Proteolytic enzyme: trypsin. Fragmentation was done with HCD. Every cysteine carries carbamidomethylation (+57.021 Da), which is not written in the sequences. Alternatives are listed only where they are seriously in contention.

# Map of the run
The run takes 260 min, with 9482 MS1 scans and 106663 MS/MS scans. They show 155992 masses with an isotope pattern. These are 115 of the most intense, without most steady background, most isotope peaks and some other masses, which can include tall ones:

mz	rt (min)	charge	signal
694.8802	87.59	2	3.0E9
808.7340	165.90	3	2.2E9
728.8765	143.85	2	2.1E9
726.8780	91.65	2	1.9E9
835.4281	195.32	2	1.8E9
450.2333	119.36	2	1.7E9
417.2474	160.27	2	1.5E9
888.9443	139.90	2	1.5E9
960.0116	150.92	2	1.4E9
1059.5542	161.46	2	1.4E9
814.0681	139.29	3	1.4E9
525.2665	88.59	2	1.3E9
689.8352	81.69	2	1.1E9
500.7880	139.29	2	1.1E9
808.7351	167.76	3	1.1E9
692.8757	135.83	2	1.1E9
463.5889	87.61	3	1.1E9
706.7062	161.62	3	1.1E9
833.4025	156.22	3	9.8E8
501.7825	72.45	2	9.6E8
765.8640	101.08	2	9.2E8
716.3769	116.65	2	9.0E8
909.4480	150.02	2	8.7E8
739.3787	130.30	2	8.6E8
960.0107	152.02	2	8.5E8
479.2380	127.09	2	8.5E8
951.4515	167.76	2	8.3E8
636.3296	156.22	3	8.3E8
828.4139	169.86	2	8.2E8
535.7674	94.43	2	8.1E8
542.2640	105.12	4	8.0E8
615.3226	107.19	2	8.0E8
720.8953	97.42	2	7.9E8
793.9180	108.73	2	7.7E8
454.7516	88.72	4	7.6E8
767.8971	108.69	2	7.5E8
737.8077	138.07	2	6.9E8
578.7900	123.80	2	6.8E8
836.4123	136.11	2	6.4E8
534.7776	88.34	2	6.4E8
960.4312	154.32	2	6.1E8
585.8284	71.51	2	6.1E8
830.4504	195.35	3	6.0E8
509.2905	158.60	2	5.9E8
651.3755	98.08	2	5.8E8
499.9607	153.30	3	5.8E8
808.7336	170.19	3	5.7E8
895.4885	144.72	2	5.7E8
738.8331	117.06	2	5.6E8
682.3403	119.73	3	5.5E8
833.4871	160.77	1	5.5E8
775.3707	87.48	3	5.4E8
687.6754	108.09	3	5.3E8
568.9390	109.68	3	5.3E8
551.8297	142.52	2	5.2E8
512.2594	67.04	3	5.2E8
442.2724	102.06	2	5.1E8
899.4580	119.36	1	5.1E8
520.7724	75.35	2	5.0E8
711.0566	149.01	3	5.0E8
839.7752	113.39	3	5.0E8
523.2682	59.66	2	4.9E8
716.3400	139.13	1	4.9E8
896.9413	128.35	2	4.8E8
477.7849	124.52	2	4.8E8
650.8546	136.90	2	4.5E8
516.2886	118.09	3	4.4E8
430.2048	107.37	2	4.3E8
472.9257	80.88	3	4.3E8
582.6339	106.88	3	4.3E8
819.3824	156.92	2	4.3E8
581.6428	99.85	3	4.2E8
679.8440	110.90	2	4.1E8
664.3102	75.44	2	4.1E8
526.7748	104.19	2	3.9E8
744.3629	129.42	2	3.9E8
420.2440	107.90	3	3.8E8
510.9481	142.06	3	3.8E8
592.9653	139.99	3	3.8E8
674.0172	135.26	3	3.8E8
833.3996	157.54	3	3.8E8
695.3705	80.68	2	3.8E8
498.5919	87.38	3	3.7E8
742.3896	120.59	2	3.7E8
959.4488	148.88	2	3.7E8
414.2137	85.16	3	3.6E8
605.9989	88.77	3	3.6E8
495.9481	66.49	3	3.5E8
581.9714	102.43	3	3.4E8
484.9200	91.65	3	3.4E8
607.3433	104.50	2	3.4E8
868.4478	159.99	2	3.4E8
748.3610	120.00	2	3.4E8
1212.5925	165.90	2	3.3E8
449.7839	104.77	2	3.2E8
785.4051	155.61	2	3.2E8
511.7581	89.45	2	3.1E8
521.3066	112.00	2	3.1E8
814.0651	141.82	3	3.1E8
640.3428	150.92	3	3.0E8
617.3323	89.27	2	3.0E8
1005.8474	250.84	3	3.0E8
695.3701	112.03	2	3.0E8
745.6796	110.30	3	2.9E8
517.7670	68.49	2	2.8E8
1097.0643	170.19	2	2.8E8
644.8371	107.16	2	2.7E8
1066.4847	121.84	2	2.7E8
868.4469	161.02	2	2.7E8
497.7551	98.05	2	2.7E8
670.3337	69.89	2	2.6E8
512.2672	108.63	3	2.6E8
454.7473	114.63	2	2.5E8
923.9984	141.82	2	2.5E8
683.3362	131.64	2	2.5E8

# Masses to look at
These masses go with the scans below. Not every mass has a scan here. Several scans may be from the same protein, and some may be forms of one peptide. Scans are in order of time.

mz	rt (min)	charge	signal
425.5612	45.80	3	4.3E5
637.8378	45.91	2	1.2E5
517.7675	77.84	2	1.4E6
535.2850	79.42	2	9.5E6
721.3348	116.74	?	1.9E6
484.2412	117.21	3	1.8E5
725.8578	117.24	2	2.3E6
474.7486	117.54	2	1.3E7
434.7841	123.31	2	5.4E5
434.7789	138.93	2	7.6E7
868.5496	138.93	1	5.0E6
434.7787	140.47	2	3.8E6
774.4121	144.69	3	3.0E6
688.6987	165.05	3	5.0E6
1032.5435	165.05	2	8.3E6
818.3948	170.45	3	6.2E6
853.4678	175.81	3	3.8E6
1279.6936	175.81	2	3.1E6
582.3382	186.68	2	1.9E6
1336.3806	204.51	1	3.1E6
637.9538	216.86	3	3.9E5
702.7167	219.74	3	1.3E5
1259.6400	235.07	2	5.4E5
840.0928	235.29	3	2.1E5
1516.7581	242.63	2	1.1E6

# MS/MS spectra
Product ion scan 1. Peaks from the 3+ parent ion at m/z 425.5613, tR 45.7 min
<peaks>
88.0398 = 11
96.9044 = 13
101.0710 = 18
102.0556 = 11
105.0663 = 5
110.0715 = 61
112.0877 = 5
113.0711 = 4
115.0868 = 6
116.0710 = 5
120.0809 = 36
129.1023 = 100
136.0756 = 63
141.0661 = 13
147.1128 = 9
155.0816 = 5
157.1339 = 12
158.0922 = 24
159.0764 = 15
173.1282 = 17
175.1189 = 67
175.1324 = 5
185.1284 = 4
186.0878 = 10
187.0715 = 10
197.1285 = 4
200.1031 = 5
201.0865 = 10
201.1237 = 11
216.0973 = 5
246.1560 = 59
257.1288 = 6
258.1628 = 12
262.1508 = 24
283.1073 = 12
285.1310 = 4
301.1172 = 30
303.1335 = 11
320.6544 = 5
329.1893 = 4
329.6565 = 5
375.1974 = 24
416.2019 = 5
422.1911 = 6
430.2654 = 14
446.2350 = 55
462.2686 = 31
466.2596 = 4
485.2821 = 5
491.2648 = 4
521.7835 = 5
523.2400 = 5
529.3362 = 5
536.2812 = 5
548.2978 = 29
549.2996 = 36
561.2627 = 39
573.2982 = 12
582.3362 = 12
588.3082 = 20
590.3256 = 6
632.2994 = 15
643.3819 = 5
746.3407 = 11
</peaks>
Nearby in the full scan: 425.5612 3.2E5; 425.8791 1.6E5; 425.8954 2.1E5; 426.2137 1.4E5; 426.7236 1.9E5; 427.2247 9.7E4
Match: TKSIVNADAEAR - 99%
Fragment assignments: {"y1": 175.12, "y2": 246.16, "y3": 375.20, "y4": 446.24, "y5": 561.26, "y6": 632.30, "y7": 746.34, "b4": 430.27, "b5": 529.34, "b6": 643.38, "y1-NH3": 158.09, "immonium D": 88.04, "immonium E": 102.06, "immonium R-NH3": 112.09}

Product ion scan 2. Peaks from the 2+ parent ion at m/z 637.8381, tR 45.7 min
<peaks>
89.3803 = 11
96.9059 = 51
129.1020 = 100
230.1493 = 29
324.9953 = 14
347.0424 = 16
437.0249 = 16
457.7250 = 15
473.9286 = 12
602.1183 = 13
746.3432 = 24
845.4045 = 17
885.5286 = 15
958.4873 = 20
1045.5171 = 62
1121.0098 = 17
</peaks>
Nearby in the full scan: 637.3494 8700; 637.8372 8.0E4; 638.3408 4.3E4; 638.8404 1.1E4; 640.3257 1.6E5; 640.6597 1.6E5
Match: TKSIVNADAEAR - 90%
Fragment assignments: {"y7": 746.34, "y8": 845.40, "y9": 958.49, "y10": 1045.52, "b2": 230.15}

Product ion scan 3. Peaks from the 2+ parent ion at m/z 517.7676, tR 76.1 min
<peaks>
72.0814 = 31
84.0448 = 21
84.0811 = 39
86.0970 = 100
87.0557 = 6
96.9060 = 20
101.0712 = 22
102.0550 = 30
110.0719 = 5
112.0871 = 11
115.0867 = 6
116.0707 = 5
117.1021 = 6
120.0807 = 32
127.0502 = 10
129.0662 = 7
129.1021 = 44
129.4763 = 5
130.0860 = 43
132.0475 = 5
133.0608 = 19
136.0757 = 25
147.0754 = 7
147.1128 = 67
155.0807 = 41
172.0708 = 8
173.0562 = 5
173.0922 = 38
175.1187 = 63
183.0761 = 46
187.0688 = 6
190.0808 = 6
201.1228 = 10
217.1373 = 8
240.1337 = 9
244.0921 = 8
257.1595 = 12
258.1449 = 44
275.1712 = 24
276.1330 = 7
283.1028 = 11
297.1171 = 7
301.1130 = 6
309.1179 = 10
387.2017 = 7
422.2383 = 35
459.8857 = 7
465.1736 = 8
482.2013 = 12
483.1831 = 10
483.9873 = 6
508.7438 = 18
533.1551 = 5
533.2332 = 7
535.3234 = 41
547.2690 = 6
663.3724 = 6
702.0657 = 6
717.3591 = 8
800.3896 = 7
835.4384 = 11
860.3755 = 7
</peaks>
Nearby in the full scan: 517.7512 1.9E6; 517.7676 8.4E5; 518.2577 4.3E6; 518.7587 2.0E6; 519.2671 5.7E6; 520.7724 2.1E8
Match: EAGNQLFQK - 80%; alternatively QAGDQLFQK - 10%
Fragment assignments for the leading candidate: {"y1": 147.11, "y2": 275.17, "y3": 422.24, "y4": 535.32, "y1-H2O": 129.10, "y1-NH3": 130.09, "y2-H2O": 257.16, "y2-NH3": 258.14, "b2-H2O": 183.08, "b5-H2O": 482.20, "b5-NH3": 483.18, "a1": 102.06, "a2": 173.09, "int AG": 129.07, "int GN": 172.07, "int FQ": 276.13, "immonium E-H2O": 84.04, "immonium K-NH3": 84.08, "immonium L/I": 86.10, "immonium N": 87.06, "immonium Q": 101.07, "immonium F": 120.08}

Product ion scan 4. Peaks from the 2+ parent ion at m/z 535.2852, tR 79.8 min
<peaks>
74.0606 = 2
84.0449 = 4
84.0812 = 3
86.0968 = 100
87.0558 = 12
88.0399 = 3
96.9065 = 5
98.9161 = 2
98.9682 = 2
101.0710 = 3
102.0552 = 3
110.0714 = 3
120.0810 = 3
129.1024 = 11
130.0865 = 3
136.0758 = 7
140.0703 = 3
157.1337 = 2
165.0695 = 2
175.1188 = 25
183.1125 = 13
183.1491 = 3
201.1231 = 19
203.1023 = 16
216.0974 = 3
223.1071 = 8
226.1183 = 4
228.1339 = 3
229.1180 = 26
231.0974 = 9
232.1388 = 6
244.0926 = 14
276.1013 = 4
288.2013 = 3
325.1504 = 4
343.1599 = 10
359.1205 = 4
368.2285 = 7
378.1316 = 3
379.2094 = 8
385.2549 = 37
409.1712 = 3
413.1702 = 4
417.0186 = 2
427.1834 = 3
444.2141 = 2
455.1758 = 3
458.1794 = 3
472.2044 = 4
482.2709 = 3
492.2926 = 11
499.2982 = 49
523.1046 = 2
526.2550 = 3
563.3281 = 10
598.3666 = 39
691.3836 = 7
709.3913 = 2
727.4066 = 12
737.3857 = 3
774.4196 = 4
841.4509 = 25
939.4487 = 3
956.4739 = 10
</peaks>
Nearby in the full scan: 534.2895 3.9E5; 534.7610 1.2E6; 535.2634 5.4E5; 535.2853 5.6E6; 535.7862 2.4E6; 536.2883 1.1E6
Match: LDNVPQDIR - 65%
Fragment assignments: {"y1": 175.12, "y2": 288.20, "y6": 727.41, "y7": 841.45, "y8": 956.47, "b2": 229.12, "b3": 343.16, "y6-H2O": 709.39, "y8-NH3": 939.45, "b3-H2O": 325.15, "a2": 201.12, "immonium Q-NH3": 84.04, "immonium L/I": 86.10, "immonium N": 87.06, "immonium D": 88.04, "immonium Q": 101.07}

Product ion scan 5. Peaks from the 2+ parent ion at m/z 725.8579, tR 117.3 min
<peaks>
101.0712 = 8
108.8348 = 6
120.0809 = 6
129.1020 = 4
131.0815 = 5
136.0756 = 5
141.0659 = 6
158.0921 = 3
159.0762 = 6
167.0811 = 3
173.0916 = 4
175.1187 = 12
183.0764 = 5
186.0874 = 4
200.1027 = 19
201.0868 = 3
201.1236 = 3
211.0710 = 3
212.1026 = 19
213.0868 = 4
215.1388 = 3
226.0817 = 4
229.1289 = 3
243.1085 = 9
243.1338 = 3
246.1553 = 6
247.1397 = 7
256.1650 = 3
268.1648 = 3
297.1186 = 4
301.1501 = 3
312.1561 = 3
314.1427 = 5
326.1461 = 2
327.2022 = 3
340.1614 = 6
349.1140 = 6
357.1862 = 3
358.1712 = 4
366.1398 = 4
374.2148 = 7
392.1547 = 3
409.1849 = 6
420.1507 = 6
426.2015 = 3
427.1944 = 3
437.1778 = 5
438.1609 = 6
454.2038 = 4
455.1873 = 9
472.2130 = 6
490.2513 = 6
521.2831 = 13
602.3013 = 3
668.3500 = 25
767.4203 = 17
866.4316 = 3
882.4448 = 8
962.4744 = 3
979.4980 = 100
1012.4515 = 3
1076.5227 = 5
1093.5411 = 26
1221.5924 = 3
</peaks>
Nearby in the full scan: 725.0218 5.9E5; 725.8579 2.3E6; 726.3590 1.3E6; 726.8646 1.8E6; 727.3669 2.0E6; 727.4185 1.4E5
Match: GTAQNPDVFFQAR - 99%
Fragment assignments: {"y1": 175.12, "y2": 246.16, "y3": 374.21, "y4": 521.28, "y5": 668.35, "y6": 767.42, "y7": 882.44, "y8": 979.50, "y8++": 490.25, "y9": 1093.54, "y10": 1221.59, "b2": 159.08, "b4": 358.17, "b5": 472.21, "y1-NH3": 158.09, "y2-NH3": 229.13, "y3-NH3": 357.19, "y8-NH3": 962.47, "y9-NH3": 1076.52, "y10-H2O++": 602.30, "b2-H2O": 141.07, "b3-H2O": 212.10, "b4-H2O": 340.16, "b5-H2O": 454.20, "b5-NH3": 455.19, "a2": 131.08, "int TA": 173.09, "int AQ": 200.10, "int PD": 213.09, "int QN": 243.11, "int TAQ": 301.15, "int PDV": 312.16, "int AQN": 314.14, "immonium Q": 101.07, "immonium F": 120.08}

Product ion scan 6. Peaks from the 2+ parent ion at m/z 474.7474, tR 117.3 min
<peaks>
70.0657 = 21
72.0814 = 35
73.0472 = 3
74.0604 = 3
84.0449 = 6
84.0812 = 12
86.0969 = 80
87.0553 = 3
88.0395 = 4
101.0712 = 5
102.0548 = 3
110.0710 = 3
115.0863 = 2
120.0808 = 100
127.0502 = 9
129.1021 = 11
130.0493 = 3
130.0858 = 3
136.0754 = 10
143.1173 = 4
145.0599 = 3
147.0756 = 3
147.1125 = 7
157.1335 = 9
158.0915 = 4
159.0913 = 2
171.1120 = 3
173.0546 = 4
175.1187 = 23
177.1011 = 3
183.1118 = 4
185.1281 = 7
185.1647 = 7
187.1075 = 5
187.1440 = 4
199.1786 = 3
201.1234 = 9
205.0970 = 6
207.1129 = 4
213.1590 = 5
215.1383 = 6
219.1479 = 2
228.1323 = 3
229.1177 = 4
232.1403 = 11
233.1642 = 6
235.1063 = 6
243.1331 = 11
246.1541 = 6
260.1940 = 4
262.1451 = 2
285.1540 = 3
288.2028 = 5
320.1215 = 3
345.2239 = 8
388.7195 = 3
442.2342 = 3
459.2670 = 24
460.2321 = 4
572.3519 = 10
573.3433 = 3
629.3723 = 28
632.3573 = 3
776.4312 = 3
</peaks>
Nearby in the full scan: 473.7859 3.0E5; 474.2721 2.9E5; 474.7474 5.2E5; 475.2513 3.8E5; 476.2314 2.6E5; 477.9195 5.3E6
Match: GDFGLNIGR - 85%; alternatively GDFGINIGR - 15%
Fragment assignments for the leading candidate: {"y1": 175.12, "y2": 232.14, "y3": 345.22, "y4": 459.27, "y5": 572.35, "y6": 629.37, "y7": 776.43, "y7++": 388.72, "b2": 173.05, "b3": 320.12, "y1-NH3": 158.09, "a2": 145.06, "int GL-CO": 143.12, "int GL": 171.11, "int FG-CO": 177.10, "int FG": 205.10, "int LN": 228.13, "int GLN": 285.15, "immonium L/I": 86.10, "immonium N": 87.06, "immonium D": 88.04, "immonium F": 120.08}

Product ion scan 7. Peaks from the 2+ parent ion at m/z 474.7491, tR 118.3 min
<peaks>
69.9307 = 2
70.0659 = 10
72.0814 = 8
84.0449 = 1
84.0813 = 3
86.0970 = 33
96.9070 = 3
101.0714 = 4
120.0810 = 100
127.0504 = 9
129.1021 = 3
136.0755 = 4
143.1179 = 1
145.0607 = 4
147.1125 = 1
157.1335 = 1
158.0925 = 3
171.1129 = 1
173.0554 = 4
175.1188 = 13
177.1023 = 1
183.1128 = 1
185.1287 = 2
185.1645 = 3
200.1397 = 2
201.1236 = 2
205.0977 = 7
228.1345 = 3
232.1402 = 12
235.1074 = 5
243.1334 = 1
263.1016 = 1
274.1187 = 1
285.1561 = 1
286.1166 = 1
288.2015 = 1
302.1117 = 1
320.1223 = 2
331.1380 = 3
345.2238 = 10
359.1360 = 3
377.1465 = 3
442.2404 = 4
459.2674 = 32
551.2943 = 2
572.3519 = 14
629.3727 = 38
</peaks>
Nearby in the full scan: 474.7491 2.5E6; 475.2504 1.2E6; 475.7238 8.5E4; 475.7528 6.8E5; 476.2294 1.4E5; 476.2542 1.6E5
Same precursor as scan 6. Recurring here: scan 6's b2, b3, y1, y2, y3, y4, y5 and y6.
Match: GDFGLNIGR - 85%; alternatively GDFGINIGR - 15%
Fragment assignments for the leading candidate: {"y1": 175.12, "y2": 232.14, "y3": 345.22, "y4": 459.27, "y5": 572.35, "y6": 629.37, "b2": 173.06, "b3": 320.12, "b4": 377.15, "y1-NH3": 158.09, "y4-NH3": 442.24, "b3-H2O": 302.11, "b4-H2O": 359.14, "a2": 145.06, "int GL-CO": 143.12, "int GL": 171.11, "int FG-CO": 177.10, "int LN-CO": 200.14, "int FG": 205.10, "int LN": 228.13, "int DF-CO": 235.11, "int DF": 263.10, "int GLN": 285.16, "immonium L/I": 86.10, "immonium F": 120.08}

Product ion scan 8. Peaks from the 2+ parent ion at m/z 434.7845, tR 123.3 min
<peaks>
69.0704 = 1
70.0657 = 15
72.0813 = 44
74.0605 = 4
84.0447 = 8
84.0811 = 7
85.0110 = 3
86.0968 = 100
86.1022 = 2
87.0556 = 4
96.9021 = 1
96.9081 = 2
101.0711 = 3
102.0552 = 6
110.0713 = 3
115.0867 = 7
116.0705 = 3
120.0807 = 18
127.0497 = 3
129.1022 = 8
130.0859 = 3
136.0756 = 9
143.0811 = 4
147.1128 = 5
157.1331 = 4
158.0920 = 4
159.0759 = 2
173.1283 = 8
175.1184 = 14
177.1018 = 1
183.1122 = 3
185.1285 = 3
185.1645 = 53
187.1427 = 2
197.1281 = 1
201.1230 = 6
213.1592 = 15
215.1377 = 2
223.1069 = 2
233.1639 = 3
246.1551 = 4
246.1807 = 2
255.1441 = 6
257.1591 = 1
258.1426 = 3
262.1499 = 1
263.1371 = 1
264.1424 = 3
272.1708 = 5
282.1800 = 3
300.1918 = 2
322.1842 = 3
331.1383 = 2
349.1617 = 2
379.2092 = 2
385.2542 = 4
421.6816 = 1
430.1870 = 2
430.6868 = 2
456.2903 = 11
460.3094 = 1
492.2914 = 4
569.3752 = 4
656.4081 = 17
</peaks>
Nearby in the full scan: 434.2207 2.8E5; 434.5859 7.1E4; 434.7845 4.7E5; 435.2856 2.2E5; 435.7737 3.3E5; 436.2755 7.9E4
Match: VVTIALPR - 65%
Fragment assignments: {"y1": 175.12, "y2": 272.17, "y3": 385.25, "y4": 456.29, "y5": 569.38, "b3": 300.19, "y1-NH3": 158.09, "y2-NH3": 255.14, "b3-H2O": 282.18, "int IA-CO": 157.13, "int VT-CO": 173.13, "int VT-H2O": 183.11, "int IA": 185.13, "int TI-CO": 187.14, "int TI-H2O": 197.13, "int VT": 201.12, "int TI": 215.14, "immonium P": 70.07, "immonium V": 72.08, "immonium T": 74.06, "immonium L/I": 86.10}

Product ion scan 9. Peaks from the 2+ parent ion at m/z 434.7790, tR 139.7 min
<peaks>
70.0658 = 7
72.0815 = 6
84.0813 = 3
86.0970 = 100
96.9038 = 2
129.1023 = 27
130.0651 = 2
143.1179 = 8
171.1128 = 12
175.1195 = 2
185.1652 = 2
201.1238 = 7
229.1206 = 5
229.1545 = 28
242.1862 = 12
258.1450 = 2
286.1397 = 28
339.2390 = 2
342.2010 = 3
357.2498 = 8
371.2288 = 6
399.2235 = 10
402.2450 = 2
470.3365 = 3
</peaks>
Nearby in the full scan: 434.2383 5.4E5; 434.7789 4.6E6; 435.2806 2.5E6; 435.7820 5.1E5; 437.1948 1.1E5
Match: LGDILKPL - 98%
Fragment assignments: {"y2": 229.15, "y3": 357.25, "y4": 470.34, "b2": 171.11, "b3": 286.14, "b4": 399.22, "y3-H2O": 339.24, "a2": 143.12, "a3": 258.15, "a4": 371.23, "int DI-CO": 201.12, "int DI": 229.12, "int LK": 242.19, "int DIL": 342.20, "immonium P": 70.07, "immonium K-NH3": 84.08, "immonium L/I": 86.10}

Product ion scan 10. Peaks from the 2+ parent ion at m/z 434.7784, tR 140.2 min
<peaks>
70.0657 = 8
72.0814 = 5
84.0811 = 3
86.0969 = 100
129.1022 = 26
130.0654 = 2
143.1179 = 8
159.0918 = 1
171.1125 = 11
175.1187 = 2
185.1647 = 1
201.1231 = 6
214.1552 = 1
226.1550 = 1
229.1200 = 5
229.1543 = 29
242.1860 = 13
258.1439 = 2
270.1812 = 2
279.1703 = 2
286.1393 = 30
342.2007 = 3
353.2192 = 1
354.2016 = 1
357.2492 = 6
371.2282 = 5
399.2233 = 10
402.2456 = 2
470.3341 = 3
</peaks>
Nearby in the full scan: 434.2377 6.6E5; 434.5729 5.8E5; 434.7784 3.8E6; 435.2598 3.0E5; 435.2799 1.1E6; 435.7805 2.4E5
Same precursor as scan 9. Recurring here: scan 9's b2, b3, b4, y2, y3 and y4.
Match: LGDILKPL - 98%
Fragment assignments: {"y2": 229.15, "y3": 357.25, "y4": 470.33, "b2": 171.11, "b3": 286.14, "b4": 399.22, "a2": 143.12, "a3": 258.14, "a4": 371.23, "int DI-CO": 201.12, "int KP": 226.16, "int DI": 229.12, "int LK": 242.19, "int DIL": 342.20, "immonium P": 70.07, "immonium K-NH3": 84.08, "immonium L/I": 86.10}

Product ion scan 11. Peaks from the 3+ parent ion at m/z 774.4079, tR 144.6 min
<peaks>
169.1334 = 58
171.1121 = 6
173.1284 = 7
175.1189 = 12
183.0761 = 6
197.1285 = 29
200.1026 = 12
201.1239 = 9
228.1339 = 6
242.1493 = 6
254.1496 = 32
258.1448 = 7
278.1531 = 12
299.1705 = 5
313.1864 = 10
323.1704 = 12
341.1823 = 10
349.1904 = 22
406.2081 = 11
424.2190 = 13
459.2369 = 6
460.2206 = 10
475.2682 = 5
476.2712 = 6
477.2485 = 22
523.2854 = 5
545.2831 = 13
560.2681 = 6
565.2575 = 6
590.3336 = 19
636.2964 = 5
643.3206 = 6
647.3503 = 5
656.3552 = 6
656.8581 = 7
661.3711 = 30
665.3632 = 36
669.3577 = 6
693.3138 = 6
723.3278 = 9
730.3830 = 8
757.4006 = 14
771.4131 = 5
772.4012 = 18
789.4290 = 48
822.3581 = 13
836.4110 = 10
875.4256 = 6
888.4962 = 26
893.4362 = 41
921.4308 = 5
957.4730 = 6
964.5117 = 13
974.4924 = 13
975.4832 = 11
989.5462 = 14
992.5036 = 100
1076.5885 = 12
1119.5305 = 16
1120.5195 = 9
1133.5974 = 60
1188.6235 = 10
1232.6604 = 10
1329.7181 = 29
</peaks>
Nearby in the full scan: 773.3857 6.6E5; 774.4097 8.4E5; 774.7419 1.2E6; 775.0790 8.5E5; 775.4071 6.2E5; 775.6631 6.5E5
Match: KETYNSLGVPVGSTVQAIQAMK - 99%
Fragment assignments: {"y2": 278.15, "y3": 349.19, "y4": 477.25, "y5": 590.33, "y6": 661.37, "y7": 789.43, "y8": 888.50, "y9": 989.55, "y11": 1133.60, "y12": 1232.66, "y13": 1329.72, "y13++": 665.36, "b2": 258.14, "b5": 636.30, "b6": 723.33, "b7": 836.41, "b8": 893.44, "b9": 992.50, "b10++": 545.28, "b11": 1188.62, "y4-H2O": 459.24, "y4-NH3": 460.22, "y7-NH3": 772.40, "y13-H2O++": 656.36, "b3-H2O": 341.18, "b8-H2O": 875.43, "b9-H2O": 974.49, "b9-NH3": 975.48, "a9": 964.51, "int VP-CO": 169.13, "int LG": 171.11, "int SL-CO": 173.13, "int VP": 197.13, "int QA": 200.10, "int SL": 201.12, "int VQ": 228.13, "int IQ": 242.15, "int GVP": 254.15, "int VQA": 299.17, "int QAI": 313.19, "y13-H2O++ isotope": 656.86}

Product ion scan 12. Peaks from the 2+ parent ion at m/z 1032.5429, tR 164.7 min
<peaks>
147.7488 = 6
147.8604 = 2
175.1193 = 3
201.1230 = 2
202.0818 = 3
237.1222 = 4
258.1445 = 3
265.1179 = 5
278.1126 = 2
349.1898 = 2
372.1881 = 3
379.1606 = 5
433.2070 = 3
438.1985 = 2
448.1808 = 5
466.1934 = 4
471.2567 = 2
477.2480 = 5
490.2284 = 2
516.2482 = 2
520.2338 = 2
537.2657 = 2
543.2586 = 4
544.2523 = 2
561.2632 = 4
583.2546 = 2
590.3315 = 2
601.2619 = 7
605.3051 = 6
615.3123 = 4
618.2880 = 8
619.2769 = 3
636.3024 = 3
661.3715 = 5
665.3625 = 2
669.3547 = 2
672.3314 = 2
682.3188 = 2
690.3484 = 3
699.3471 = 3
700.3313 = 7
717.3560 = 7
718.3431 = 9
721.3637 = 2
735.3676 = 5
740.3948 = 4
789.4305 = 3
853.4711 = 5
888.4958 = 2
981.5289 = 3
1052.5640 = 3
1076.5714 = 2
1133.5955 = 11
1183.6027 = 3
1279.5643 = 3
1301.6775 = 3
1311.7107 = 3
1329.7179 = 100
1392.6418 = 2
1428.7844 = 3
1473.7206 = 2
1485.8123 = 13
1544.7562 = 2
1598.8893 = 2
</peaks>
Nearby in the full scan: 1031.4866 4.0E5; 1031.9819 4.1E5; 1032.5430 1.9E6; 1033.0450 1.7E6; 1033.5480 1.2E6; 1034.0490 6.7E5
Compared with scan 11, the neutral mass is about 257.13 Da lighter. The peaks in common include that scan's y4, y5, y6, y7, y8, y11, y13 and y13++. Shifted by that mass: that scan's b5 to 379.16 (b3 here), b6 to 466.19 (b4 here), b8 to 636.30 (b6 here), b9 to 735.37 (b7 here).
Match: TYNSLGVPVGSTVQAIQAMK - 99%
Fragment assignments: {"y3": 349.19, "y4": 477.25, "y5": 590.33, "y6": 661.37, "y7": 789.43, "y8": 888.50, "y10": 1076.57, "y11": 1133.60, "y13": 1329.72, "y13++": 665.36, "y14": 1428.78, "y15": 1485.81, "y16": 1598.89, "b2": 265.12, "b3": 379.16, "b4": 466.19, "b6": 636.30, "b7": 735.37, "y13-H2O": 1311.71, "b4-H2O": 448.18, "b5-H2O": 561.26, "b6-H2O": 618.29, "b6-NH3": 619.28, "b7-H2O": 717.36, "b7-NH3": 718.34, "a2": 237.12, "a4": 438.20, "int SL": 201.12, "int NS": 202.08, "int SLG": 258.14, "int YN": 278.11, "int NSLG": 372.19}

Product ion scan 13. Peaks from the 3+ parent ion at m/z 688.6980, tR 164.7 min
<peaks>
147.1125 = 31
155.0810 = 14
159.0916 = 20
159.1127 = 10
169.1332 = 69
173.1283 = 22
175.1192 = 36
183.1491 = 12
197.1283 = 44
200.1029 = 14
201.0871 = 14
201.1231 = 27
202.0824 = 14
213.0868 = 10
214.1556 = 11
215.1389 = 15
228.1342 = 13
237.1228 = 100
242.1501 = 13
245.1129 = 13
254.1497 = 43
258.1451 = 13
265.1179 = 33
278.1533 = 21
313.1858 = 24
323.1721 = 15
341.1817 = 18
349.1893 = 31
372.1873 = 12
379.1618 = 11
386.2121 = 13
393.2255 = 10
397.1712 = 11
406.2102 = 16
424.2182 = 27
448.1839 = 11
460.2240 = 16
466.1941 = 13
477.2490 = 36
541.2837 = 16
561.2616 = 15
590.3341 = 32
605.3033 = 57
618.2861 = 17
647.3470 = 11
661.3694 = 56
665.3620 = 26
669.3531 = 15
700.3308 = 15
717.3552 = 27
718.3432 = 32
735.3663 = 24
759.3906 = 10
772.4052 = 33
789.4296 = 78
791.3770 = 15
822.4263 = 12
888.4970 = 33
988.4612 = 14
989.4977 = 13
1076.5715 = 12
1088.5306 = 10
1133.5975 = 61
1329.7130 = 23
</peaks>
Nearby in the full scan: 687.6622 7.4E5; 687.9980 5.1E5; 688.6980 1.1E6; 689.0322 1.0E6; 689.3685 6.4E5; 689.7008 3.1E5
The same neutral mass as scan 12, in a different charge state and at about the same time. Shared peaks include that scan's y5, y6, y7, y8, y10, y11, y13 and y13++.
Match: TYNSLGVPVGSTVQAIQAMK - 99%
Fragment assignments: {"y1": 147.11, "y2": 278.15, "y3": 349.19, "y4": 477.25, "y5": 590.33, "y6": 661.37, "y7": 789.43, "y8": 888.50, "y10": 1076.57, "y11": 1133.60, "y13": 1329.71, "y13++": 665.36, "b2": 265.12, "b3": 379.16, "b4": 466.19, "b7": 735.37, "y4-NH3": 460.22, "y7-NH3": 772.41, "b4-H2O": 448.18, "b5-H2O": 561.26, "b6-H2O": 618.29, "b7-H2O": 717.36, "b7-NH3": 718.34, "a2": 237.12, "int VP-CO": 169.13, "int SL-CO": 173.13, "int VP": 197.13, "int QA": 200.10, "int SL": 201.12, "int NS": 202.08, "int IQ-CO": 214.16, "int VQ": 228.13, "int IQ": 242.15, "int GVP": 254.15, "int SLG": 258.15, "int QAI": 313.19, "int PVGS": 341.18, "int NSLG": 372.19}

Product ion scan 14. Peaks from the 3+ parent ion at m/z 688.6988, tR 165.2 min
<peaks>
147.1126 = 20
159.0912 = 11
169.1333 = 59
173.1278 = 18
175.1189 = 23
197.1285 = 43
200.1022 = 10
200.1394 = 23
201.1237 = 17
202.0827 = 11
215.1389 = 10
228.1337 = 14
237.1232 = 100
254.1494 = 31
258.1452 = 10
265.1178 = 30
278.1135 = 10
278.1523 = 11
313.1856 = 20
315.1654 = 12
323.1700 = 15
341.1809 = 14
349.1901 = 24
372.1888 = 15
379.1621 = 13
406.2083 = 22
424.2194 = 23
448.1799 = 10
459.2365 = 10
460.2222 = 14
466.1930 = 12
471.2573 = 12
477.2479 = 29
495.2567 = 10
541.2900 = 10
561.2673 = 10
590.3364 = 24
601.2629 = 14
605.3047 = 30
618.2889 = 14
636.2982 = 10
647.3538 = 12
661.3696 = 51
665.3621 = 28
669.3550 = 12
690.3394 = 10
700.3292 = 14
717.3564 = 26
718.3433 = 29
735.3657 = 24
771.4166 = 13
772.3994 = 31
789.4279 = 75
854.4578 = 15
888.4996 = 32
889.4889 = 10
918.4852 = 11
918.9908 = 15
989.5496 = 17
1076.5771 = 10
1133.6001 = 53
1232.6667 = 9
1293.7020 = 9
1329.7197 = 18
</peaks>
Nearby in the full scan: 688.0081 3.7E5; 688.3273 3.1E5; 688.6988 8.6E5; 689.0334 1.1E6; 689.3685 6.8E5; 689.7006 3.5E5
The same precursor as scan 13. Shared peaks include scan 13's y5, y6, y7, y8, y10, y11, y13 and y13++.
Match: TYNSLGVPVGSTVQAIQAMK - 99%
Fragment assignments: {"y1": 147.11, "y2": 278.15, "y3": 349.19, "y4": 477.25, "y5": 590.34, "y6": 661.37, "y7": 789.43, "y8": 888.50, "y9": 989.55, "y10": 1076.58, "y11": 1133.60, "y12": 1232.67, "y13": 1329.72, "y13++": 665.36, "b2": 265.12, "b3": 379.16, "b4": 466.19, "b6": 636.30, "b7": 735.37, "y4-H2O": 459.24, "y4-NH3": 460.22, "y7-NH3": 772.40, "b4-H2O": 448.18, "b5-H2O": 561.27, "b6-H2O": 618.29, "b7-H2O": 717.36, "b7-NH3": 718.34, "a2": 237.12, "int VP-CO": 169.13, "int SL-CO": 173.13, "int VP": 197.13, "int QA": 200.10, "int VQ-CO": 200.14, "int SL": 201.12, "int NS": 202.08, "int VQ": 228.13, "int GVP": 254.15, "int SLG": 258.15, "int YN": 278.11, "int QAI": 313.19, "int NSL": 315.17, "int PVGS": 341.18, "int NSLG": 372.19}

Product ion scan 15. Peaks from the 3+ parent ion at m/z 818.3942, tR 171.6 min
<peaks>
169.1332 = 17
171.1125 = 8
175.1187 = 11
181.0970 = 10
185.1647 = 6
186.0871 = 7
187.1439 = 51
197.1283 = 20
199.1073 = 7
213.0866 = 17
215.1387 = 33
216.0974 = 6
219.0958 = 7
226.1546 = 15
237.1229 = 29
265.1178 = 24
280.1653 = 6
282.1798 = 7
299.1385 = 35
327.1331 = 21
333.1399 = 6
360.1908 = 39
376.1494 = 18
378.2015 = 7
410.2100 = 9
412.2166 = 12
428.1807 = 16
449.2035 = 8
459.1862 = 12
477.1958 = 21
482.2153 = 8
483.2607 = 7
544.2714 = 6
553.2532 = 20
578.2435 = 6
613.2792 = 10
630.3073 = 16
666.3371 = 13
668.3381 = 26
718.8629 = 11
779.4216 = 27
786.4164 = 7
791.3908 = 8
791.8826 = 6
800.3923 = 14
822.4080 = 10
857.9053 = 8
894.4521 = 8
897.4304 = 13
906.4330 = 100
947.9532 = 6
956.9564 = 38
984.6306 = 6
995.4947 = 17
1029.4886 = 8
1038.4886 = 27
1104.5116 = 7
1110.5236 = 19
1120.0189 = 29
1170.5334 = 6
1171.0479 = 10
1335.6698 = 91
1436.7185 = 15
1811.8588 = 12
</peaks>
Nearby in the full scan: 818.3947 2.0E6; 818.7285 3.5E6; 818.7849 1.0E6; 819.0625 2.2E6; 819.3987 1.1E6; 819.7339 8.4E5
Match: LTYYTPDYTPKDTDLLACFR - 99%
Fragment assignments: {"y1": 175.12, "y3": 482.22, "y4": 553.25, "y5": 666.34, "y6": 779.42, "y7": 894.45, "y8": 995.49, "y9": 1110.52, "y11": 1335.67, "y11++": 668.34, "y12": 1436.72, "y12++": 718.86, "y13++": 800.39, "y14++": 857.91, "y15": 1811.86, "y15++": 906.43, "y16++": 956.96, "y17++": 1038.49, "y18++": 1120.02, "y19++": 1170.53, "b2": 215.14, "b3": 378.20, "y13-H2O++": 791.39, "y13-NH3++": 791.88, "y15-H2O++": 897.43, "y16-H2O++": 947.95, "y17-H2O++": 1029.49, "b2-H2O": 197.13, "b3-H2O": 360.19, "a2": 187.14, "int TP-CO": 171.11, "int TP-H2O": 181.10, "int TP": 199.11, "int PD": 213.09, "int PK": 226.15, "int TY-CO": 237.12, "int TY": 265.12, "int YY-CO": 299.14, "int YY": 327.13, "int PDY": 376.15, "int TYY": 428.18, "int YTPD": 477.20}

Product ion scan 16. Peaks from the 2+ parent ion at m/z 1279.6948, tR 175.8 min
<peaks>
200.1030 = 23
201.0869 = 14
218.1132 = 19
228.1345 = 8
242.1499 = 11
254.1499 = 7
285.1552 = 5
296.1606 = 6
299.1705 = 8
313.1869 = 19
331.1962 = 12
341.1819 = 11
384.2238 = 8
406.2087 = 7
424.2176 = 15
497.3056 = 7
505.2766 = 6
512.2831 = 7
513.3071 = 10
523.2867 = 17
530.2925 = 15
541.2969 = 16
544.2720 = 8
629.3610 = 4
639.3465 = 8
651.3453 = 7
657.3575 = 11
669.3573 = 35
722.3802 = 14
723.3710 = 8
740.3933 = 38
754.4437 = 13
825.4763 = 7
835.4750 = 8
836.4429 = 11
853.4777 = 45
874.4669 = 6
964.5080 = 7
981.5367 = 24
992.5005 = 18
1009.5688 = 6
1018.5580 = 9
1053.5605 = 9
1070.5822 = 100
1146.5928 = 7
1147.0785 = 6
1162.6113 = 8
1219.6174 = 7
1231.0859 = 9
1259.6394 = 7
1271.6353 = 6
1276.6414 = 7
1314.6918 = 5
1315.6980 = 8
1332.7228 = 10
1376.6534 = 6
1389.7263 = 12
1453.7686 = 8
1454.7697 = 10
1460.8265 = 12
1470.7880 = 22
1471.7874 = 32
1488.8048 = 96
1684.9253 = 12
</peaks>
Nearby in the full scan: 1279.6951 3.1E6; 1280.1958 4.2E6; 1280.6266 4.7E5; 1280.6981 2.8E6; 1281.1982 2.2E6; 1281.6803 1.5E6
Match: VLNGLKETYNSLGVPVGSTVQAIQA - 99%
Fragment assignments: {"y2": 218.11, "y3": 331.20, "y5": 530.29, "y6": 629.36, "y9": 874.47, "y11": 1070.58, "b4": 384.22, "b5": 497.31, "b7": 754.44, "b9": 1018.56, "b12": 1332.72, "b13": 1389.73, "b14": 1488.80, "b16": 1684.93, "y2-H2O": 200.10, "y2-NH3": 201.09, "y3-H2O": 313.19, "y11-NH3": 1053.56, "b12-H2O": 1314.69, "b12-NH3": 1315.70, "b14-H2O": 1470.79, "b14-NH3": 1471.79, "int LN": 228.13, "int IQ": 242.15, "int GVP": 254.15, "int LNG": 285.16, "int VQA": 299.17, "int PVGS": 341.18, "int PVGSTV": 541.30}

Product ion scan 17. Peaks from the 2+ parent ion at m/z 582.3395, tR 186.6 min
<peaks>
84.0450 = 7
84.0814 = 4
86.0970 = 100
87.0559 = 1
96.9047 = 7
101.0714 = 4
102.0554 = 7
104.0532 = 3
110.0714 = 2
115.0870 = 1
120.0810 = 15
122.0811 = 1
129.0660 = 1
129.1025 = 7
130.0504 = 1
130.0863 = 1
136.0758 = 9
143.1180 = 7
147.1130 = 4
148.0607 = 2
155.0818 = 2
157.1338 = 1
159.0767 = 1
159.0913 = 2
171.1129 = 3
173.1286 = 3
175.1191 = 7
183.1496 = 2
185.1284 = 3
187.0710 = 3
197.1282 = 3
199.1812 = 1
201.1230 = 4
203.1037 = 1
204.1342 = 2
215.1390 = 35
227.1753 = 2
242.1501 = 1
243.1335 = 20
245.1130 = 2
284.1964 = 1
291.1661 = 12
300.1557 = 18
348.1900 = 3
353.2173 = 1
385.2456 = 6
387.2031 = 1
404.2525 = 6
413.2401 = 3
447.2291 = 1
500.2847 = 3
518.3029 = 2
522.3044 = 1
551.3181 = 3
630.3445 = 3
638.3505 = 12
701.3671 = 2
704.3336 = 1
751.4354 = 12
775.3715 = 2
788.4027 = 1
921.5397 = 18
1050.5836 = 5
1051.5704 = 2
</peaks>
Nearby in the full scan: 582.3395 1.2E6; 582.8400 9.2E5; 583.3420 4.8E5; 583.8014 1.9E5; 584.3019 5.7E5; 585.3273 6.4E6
Match: IEGLLSFISGK - 85%; alternatively LEGLLSFISGK - 15%
Fragment assignments for the leading candidate: {"y1": 147.11, "y2": 204.13, "y3": 291.17, "y4": 404.25, "y5": 551.32, "y6": 638.35, "y7": 751.44, "y9": 921.54, "y10": 1050.58, "b2": 243.13, "b3": 300.16, "b4": 413.24, "y1-H2O": 129.10, "y1-NH3": 130.09, "a2": 215.14, "a4": 385.25, "int GL-CO": 143.12, "int EG-CO": 159.08, "int GL": 171.11, "int LS-CO": 173.13, "int EG": 187.07, "int LL-CO": 199.18, "int LS": 201.12, "int LL": 227.18, "int GLL": 284.20, "int LSF": 348.19, "immonium E-H2O": 84.05, "immonium K-NH3": 84.08, "immonium L/I": 86.10, "immonium E": 102.06, "immonium F": 120.08}

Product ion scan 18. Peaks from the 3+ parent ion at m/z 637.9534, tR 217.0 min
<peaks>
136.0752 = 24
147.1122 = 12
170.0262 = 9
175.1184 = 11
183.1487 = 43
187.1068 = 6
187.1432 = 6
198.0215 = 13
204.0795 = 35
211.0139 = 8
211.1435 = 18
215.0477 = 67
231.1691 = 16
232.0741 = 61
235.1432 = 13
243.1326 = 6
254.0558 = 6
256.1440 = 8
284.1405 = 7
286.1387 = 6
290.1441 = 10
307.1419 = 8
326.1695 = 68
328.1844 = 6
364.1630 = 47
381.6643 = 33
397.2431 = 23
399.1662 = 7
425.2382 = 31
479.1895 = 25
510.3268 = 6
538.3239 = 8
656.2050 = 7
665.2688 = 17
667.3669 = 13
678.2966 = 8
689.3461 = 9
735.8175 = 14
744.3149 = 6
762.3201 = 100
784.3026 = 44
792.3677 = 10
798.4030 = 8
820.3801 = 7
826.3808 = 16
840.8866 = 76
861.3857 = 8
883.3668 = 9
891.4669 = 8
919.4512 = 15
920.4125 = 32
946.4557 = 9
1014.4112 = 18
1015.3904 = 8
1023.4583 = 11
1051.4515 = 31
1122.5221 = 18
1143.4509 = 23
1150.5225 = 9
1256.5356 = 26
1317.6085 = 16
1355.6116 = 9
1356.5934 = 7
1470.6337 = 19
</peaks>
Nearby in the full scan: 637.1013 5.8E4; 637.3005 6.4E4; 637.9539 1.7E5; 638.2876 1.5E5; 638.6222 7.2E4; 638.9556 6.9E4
Match: ACPLDVLEMVPWDGCK with a sodium ion in place of a proton (+21.982 Da); the site is not settled - 90%
Fragment assignments: {"y1": 147.11, "y2": 307.14, "y3": 364.16, "y4": 479.19, "y5": 665.27, "y6": 762.32, "y6++": 381.66, "y7": 861.39, "y9": 1143.45, "y10": 1256.54, "y11": 1355.61, "y12": 1470.63, "y12++": 735.82, "y13++": 792.37, "y14++": 840.89, "b2": 232.07, "b8": 920.41, "b9": 1051.45, "b10": 1150.52, "y6-H2O": 744.31, "a2": 204.08, "a9": 1023.46, "a10": 1122.52, "int PL-CO": 183.15, "int PL": 211.14, "int PW-CO": 256.14, "int PW": 284.14, "int PLD": 326.17, "int LDV": 328.18, "int PWD": 399.17, "int PLDV": 425.24, "int PLDVL": 538.32, "int PLDVLE(+21.98)": 689.35}

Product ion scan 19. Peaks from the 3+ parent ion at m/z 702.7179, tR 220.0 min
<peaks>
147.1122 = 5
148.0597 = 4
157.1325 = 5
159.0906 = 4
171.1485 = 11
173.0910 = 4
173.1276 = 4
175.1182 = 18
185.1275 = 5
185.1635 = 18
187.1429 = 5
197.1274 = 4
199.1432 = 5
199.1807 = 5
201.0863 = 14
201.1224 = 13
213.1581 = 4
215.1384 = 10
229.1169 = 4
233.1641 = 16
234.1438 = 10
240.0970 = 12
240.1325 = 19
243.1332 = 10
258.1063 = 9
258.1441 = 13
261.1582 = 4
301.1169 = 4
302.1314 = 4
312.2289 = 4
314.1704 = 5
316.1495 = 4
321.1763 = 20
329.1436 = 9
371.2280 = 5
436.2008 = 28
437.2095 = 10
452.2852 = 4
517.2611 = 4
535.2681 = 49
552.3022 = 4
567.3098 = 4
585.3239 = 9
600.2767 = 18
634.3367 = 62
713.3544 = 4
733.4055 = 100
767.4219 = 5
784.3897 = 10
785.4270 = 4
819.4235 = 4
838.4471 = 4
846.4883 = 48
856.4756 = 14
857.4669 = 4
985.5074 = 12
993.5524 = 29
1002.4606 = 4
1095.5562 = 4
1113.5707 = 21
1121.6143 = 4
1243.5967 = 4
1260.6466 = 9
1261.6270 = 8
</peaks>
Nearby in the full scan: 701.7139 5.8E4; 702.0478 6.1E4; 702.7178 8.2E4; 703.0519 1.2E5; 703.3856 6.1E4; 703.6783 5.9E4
Match: EKIVDSLAEQFIVVVDSSK - 95%
Fragment assignments: {"y1": 147.11, "y2": 234.14, "y3": 321.18, "y4": 436.20, "y5": 535.27, "y6": 634.34, "y7": 733.41, "y8": 846.49, "y9": 993.55, "y10": 1121.61, "b2": 258.14, "b3": 371.23, "b5": 585.32, "b7": 785.43, "b8": 856.48, "b9": 985.51, "b10": 1113.57, "b11": 1260.65, "y5-H2O": 517.26, "y10-H2O++": 552.30, "b2-H2O": 240.13, "b4-H2O": 452.29, "b5-H2O": 567.31, "b7-H2O": 767.42, "b10-H2O": 1095.56, "b11-NH3": 1243.60, "int LA-CO": 157.13, "int VV-CO": 171.15, "int AE-CO": 173.09, "int SL-CO": 173.13, "int LA": 185.13, "int IV-CO": 185.16, "int VV": 199.14, "int AE": 201.09, "int SL": 201.12, "int IV": 213.16, "int FI-CO": 233.16, "int EQ-H2O": 240.10, "int EQ": 258.11, "int FI": 261.16, "int VDS": 302.13, "int IVV": 312.23, "int LAE": 314.17, "int DSL": 316.15, "int AEQ": 329.14}

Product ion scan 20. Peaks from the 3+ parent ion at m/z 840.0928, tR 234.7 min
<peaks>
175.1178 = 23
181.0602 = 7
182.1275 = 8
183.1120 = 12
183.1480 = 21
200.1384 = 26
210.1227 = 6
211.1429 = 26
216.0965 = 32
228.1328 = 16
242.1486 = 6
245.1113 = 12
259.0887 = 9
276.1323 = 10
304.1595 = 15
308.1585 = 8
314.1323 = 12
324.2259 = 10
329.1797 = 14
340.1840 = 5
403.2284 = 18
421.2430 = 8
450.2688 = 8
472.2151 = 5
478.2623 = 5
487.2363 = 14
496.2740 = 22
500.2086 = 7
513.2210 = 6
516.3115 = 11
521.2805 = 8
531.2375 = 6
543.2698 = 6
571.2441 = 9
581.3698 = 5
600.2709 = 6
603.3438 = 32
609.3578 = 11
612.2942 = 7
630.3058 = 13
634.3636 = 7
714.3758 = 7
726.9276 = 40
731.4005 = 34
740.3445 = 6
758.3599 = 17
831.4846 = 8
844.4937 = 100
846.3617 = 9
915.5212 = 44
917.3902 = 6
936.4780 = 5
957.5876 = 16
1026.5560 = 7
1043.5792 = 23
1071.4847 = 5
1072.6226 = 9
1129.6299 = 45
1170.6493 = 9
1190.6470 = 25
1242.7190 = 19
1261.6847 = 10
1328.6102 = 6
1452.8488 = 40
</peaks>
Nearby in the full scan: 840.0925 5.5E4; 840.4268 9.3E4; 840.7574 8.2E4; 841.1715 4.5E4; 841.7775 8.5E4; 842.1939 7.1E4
Match: SQLSDVQPTDWAFQALQSLVER - 99%
Fragment assignments: {"y1": 175.12, "y2": 304.16, "y3": 403.23, "y4": 516.31, "y5": 603.34, "y6": 731.40, "y8": 915.52, "y9": 1043.58, "y10": 1190.65, "y11": 1261.68, "b2": 216.10, "b3": 329.18, "b5": 531.24, "b6": 630.31, "b7": 758.36, "b10": 1071.48, "b12": 1328.61, "y6-NH3": 714.38, "y9-NH3": 1026.56, "b6-H2O": 612.29, "int VQ-CO": 200.14, "int VQ": 228.13, "int QL": 242.15, "int FQ": 276.13, "int PTD": 314.13, "int PTDW": 500.21, "int PTDWA": 571.24}

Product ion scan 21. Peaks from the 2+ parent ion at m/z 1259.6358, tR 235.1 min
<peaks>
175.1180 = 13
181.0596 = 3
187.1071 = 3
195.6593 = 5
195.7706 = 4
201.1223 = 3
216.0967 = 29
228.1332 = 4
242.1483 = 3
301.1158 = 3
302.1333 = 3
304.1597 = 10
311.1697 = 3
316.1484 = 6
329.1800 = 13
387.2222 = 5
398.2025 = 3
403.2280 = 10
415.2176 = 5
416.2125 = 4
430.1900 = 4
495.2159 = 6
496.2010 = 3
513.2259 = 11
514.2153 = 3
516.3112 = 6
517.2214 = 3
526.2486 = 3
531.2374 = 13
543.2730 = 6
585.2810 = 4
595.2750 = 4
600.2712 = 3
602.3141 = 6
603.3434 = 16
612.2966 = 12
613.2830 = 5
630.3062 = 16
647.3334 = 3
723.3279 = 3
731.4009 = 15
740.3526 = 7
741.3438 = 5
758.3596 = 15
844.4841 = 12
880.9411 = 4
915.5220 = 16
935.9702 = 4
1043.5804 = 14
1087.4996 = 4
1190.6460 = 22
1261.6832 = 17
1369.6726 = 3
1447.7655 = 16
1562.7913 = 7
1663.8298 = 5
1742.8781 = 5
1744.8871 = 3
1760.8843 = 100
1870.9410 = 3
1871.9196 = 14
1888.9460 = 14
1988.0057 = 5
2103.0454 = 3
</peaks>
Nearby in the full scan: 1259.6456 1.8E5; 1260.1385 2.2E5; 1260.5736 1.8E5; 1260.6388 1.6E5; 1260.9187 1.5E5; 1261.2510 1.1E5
Same neutral mass as scan 20, in a different charge state and at about the same time. Shared peaks include that scan's y3, y4, y5, y6, y8, y9, y10 and y11.
Match: SQLSDVQPTDWAFQALQSLVER - 99%
Fragment assignments: {"y1": 175.12, "y2": 304.16, "y3": 403.23, "y4": 516.31, "y5": 603.34, "y6": 731.40, "y7": 844.48, "y8": 915.52, "y9": 1043.58, "y10": 1190.65, "y11": 1261.68, "y12": 1447.77, "y13": 1562.79, "y14": 1663.83, "y15": 1760.88, "y15++": 880.94, "y16": 1888.95, "y17": 1988.01, "y18": 2103.05, "b2": 216.10, "b3": 329.18, "b4": 416.21, "b5": 531.24, "b6": 630.31, "b7": 758.36, "y15-H2O": 1742.88, "y16-H2O": 1870.94, "y16-NH3": 1871.92, "y16-H2O++": 935.97, "b3-H2O": 311.17, "b4-H2O": 398.20, "b5-H2O": 513.23, "b5-NH3": 514.22, "b6-H2O": 612.30, "b6-NH3": 613.28, "b7-H2O": 740.35, "b7-NH3": 741.34, "a6": 602.31, "int LS": 201.12, "int VQ": 228.13, "int QL": 242.15, "int SDV": 302.13, "int LSD": 316.15, "int LSDV": 415.22, "int SDVQ": 430.19}

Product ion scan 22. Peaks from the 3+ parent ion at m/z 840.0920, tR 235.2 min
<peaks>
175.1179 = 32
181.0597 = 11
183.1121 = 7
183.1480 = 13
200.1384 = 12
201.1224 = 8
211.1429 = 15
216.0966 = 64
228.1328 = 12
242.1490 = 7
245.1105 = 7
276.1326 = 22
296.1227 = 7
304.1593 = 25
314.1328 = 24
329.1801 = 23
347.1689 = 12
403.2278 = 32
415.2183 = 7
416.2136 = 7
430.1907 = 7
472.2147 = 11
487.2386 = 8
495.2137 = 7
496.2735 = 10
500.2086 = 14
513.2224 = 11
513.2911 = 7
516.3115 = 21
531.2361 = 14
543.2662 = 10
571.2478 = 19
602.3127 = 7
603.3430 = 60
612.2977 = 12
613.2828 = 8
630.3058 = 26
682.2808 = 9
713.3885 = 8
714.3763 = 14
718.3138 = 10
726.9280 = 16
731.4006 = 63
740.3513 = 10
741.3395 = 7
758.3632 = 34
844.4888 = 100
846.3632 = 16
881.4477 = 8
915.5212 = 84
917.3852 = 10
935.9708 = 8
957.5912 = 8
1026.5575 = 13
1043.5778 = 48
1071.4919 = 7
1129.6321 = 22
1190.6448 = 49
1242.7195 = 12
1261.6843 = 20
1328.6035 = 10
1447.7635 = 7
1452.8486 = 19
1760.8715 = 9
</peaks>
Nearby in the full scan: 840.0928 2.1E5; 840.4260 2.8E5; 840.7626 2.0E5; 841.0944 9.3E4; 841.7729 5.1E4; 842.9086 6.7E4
The same precursor as scan 20. Shared peaks include scan 20's y3, y4, y5, y6, y8, y9, y10 and y11.
Match: SQLSDVQPTDWAFQALQSLVER - 99%
Fragment assignments: {"y1": 175.12, "y2": 304.16, "y3": 403.23, "y4": 516.31, "y5": 603.34, "y6": 731.40, "y7": 844.49, "y8": 915.52, "y9": 1043.58, "y10": 1190.64, "y11": 1261.68, "y12": 1447.76, "y15": 1760.87, "b2": 216.10, "b3": 329.18, "b4": 416.21, "b5": 531.24, "b6": 630.31, "b7": 758.36, "b10": 1071.49, "b12": 1328.60, "y6-H2O": 713.39, "y6-NH3": 714.38, "y9-NH3": 1026.56, "y9-H2O++": 513.29, "y16-H2O++": 935.97, "b5-H2O": 513.22, "b6-H2O": 612.30, "b6-NH3": 613.28, "b7-H2O": 740.35, "b7-NH3": 741.34, "a6": 602.31, "int LS-H2O": 183.11, "int VQ-CO": 200.14, "int LS": 201.12, "int VQ": 228.13, "int QL": 242.15, "int FQ": 276.13, "int PTD-H2O": 296.12, "int PTD": 314.13, "int AFQ": 347.17, "int LSDV": 415.22, "int SDVQ": 430.19, "int PTDW": 500.21, "int PTDWA": 571.25, "int PTDWAF": 718.31}

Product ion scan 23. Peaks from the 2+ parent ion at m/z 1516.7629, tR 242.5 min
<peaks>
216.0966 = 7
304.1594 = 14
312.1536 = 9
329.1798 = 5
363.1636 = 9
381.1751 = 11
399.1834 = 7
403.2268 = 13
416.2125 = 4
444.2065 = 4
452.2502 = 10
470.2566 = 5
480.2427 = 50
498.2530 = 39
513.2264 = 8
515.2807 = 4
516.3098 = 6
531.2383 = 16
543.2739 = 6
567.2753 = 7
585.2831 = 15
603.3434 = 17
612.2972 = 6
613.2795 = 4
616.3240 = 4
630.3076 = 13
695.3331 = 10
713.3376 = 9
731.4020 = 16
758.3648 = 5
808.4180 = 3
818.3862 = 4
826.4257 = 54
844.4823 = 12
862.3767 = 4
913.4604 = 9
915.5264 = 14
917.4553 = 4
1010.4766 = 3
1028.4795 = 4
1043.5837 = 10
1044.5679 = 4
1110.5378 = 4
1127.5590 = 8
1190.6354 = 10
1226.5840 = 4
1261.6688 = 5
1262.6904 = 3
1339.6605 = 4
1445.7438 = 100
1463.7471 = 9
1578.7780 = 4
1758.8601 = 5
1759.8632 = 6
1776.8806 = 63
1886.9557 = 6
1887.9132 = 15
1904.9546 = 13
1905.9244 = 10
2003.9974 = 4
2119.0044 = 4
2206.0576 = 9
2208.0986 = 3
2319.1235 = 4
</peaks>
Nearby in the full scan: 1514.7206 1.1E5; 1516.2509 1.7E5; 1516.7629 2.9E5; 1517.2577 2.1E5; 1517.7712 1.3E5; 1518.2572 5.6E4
Relative to scan 21, the neutral mass is about 514.25 Da heavier. The peaks in common include that scan's y4, y5, y6, y7, y8, y9, y10 and y11.
Match: QVTSVSQLSDVQPTDWAFQALQSLVER - 99%
Fragment assignments: {"y2": 304.16, "y3": 403.23, "y4": 516.31, "y5": 603.34, "y6": 731.40, "y7": 844.48, "y8": 915.53, "y9": 1043.58, "y10": 1190.64, "y11": 1261.67, "b3": 329.18, "b4": 416.21, "b5": 515.28, "b3-NH3": 312.15, "b4-NH3": 399.18, "b5-NH3": 498.25, "b6-NH3": 585.28, "b7-NH3": 713.34, "b8-NH3": 826.43, "b9-NH3": 913.46, "b10-NH3": 1028.48, "b11-NH3": 1127.56, "int QLSD": 444.21}

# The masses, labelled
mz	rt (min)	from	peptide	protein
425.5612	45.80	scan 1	TKSIVNADAEAR	-
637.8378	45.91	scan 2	TKSIVNADAEAR	-
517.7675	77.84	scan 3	EAGNQLFQK (uncertain)	Allophycocyanin (A0A1U7JAT3), if the peptide is right
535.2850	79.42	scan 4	LDNVPQDIR (uncertain)	-
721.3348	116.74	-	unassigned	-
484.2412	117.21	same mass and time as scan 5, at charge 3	GTAQNPDVFFQAR	-
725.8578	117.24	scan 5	GTAQNPDVFFQAR	-
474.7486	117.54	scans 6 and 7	GDFGLNIGR	-
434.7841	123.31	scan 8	VVTIALPR (uncertain)	-
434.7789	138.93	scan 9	LGDILKPL	-
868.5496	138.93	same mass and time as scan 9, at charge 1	LGDILKPL	-
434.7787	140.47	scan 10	LGDILKPL	-
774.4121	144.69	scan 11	KETYNSLGVPVGSTVQAIQAMK	-
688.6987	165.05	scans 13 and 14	TYNSLGVPVGSTVQAIQAMK	-
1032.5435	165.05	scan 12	TYNSLGVPVGSTVQAIQAMK	-
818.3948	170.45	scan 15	LTYYTPDYTPKDTDLLACFR	-
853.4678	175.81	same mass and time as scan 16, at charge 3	VLNGLKETYNSLGVPVGSTVQAIQA	-
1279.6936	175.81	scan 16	VLNGLKETYNSLGVPVGSTVQAIQA	-
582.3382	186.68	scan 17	IEGLLSFISGK	-
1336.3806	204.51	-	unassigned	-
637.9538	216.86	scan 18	ACPLDVLEMVPWDGCK with a sodium ion in place of a proton (+21.982 Da) (unlocalised)	-
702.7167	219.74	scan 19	EKIVDSLAEQFIVVVDSSK	-
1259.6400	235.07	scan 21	SQLSDVQPTDWAFQALQSLVER	-
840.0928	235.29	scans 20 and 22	SQLSDVQPTDWAFQALQSLVER	-
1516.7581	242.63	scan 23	QVTSVSQLSDVQPTDWAFQALQSLVER	-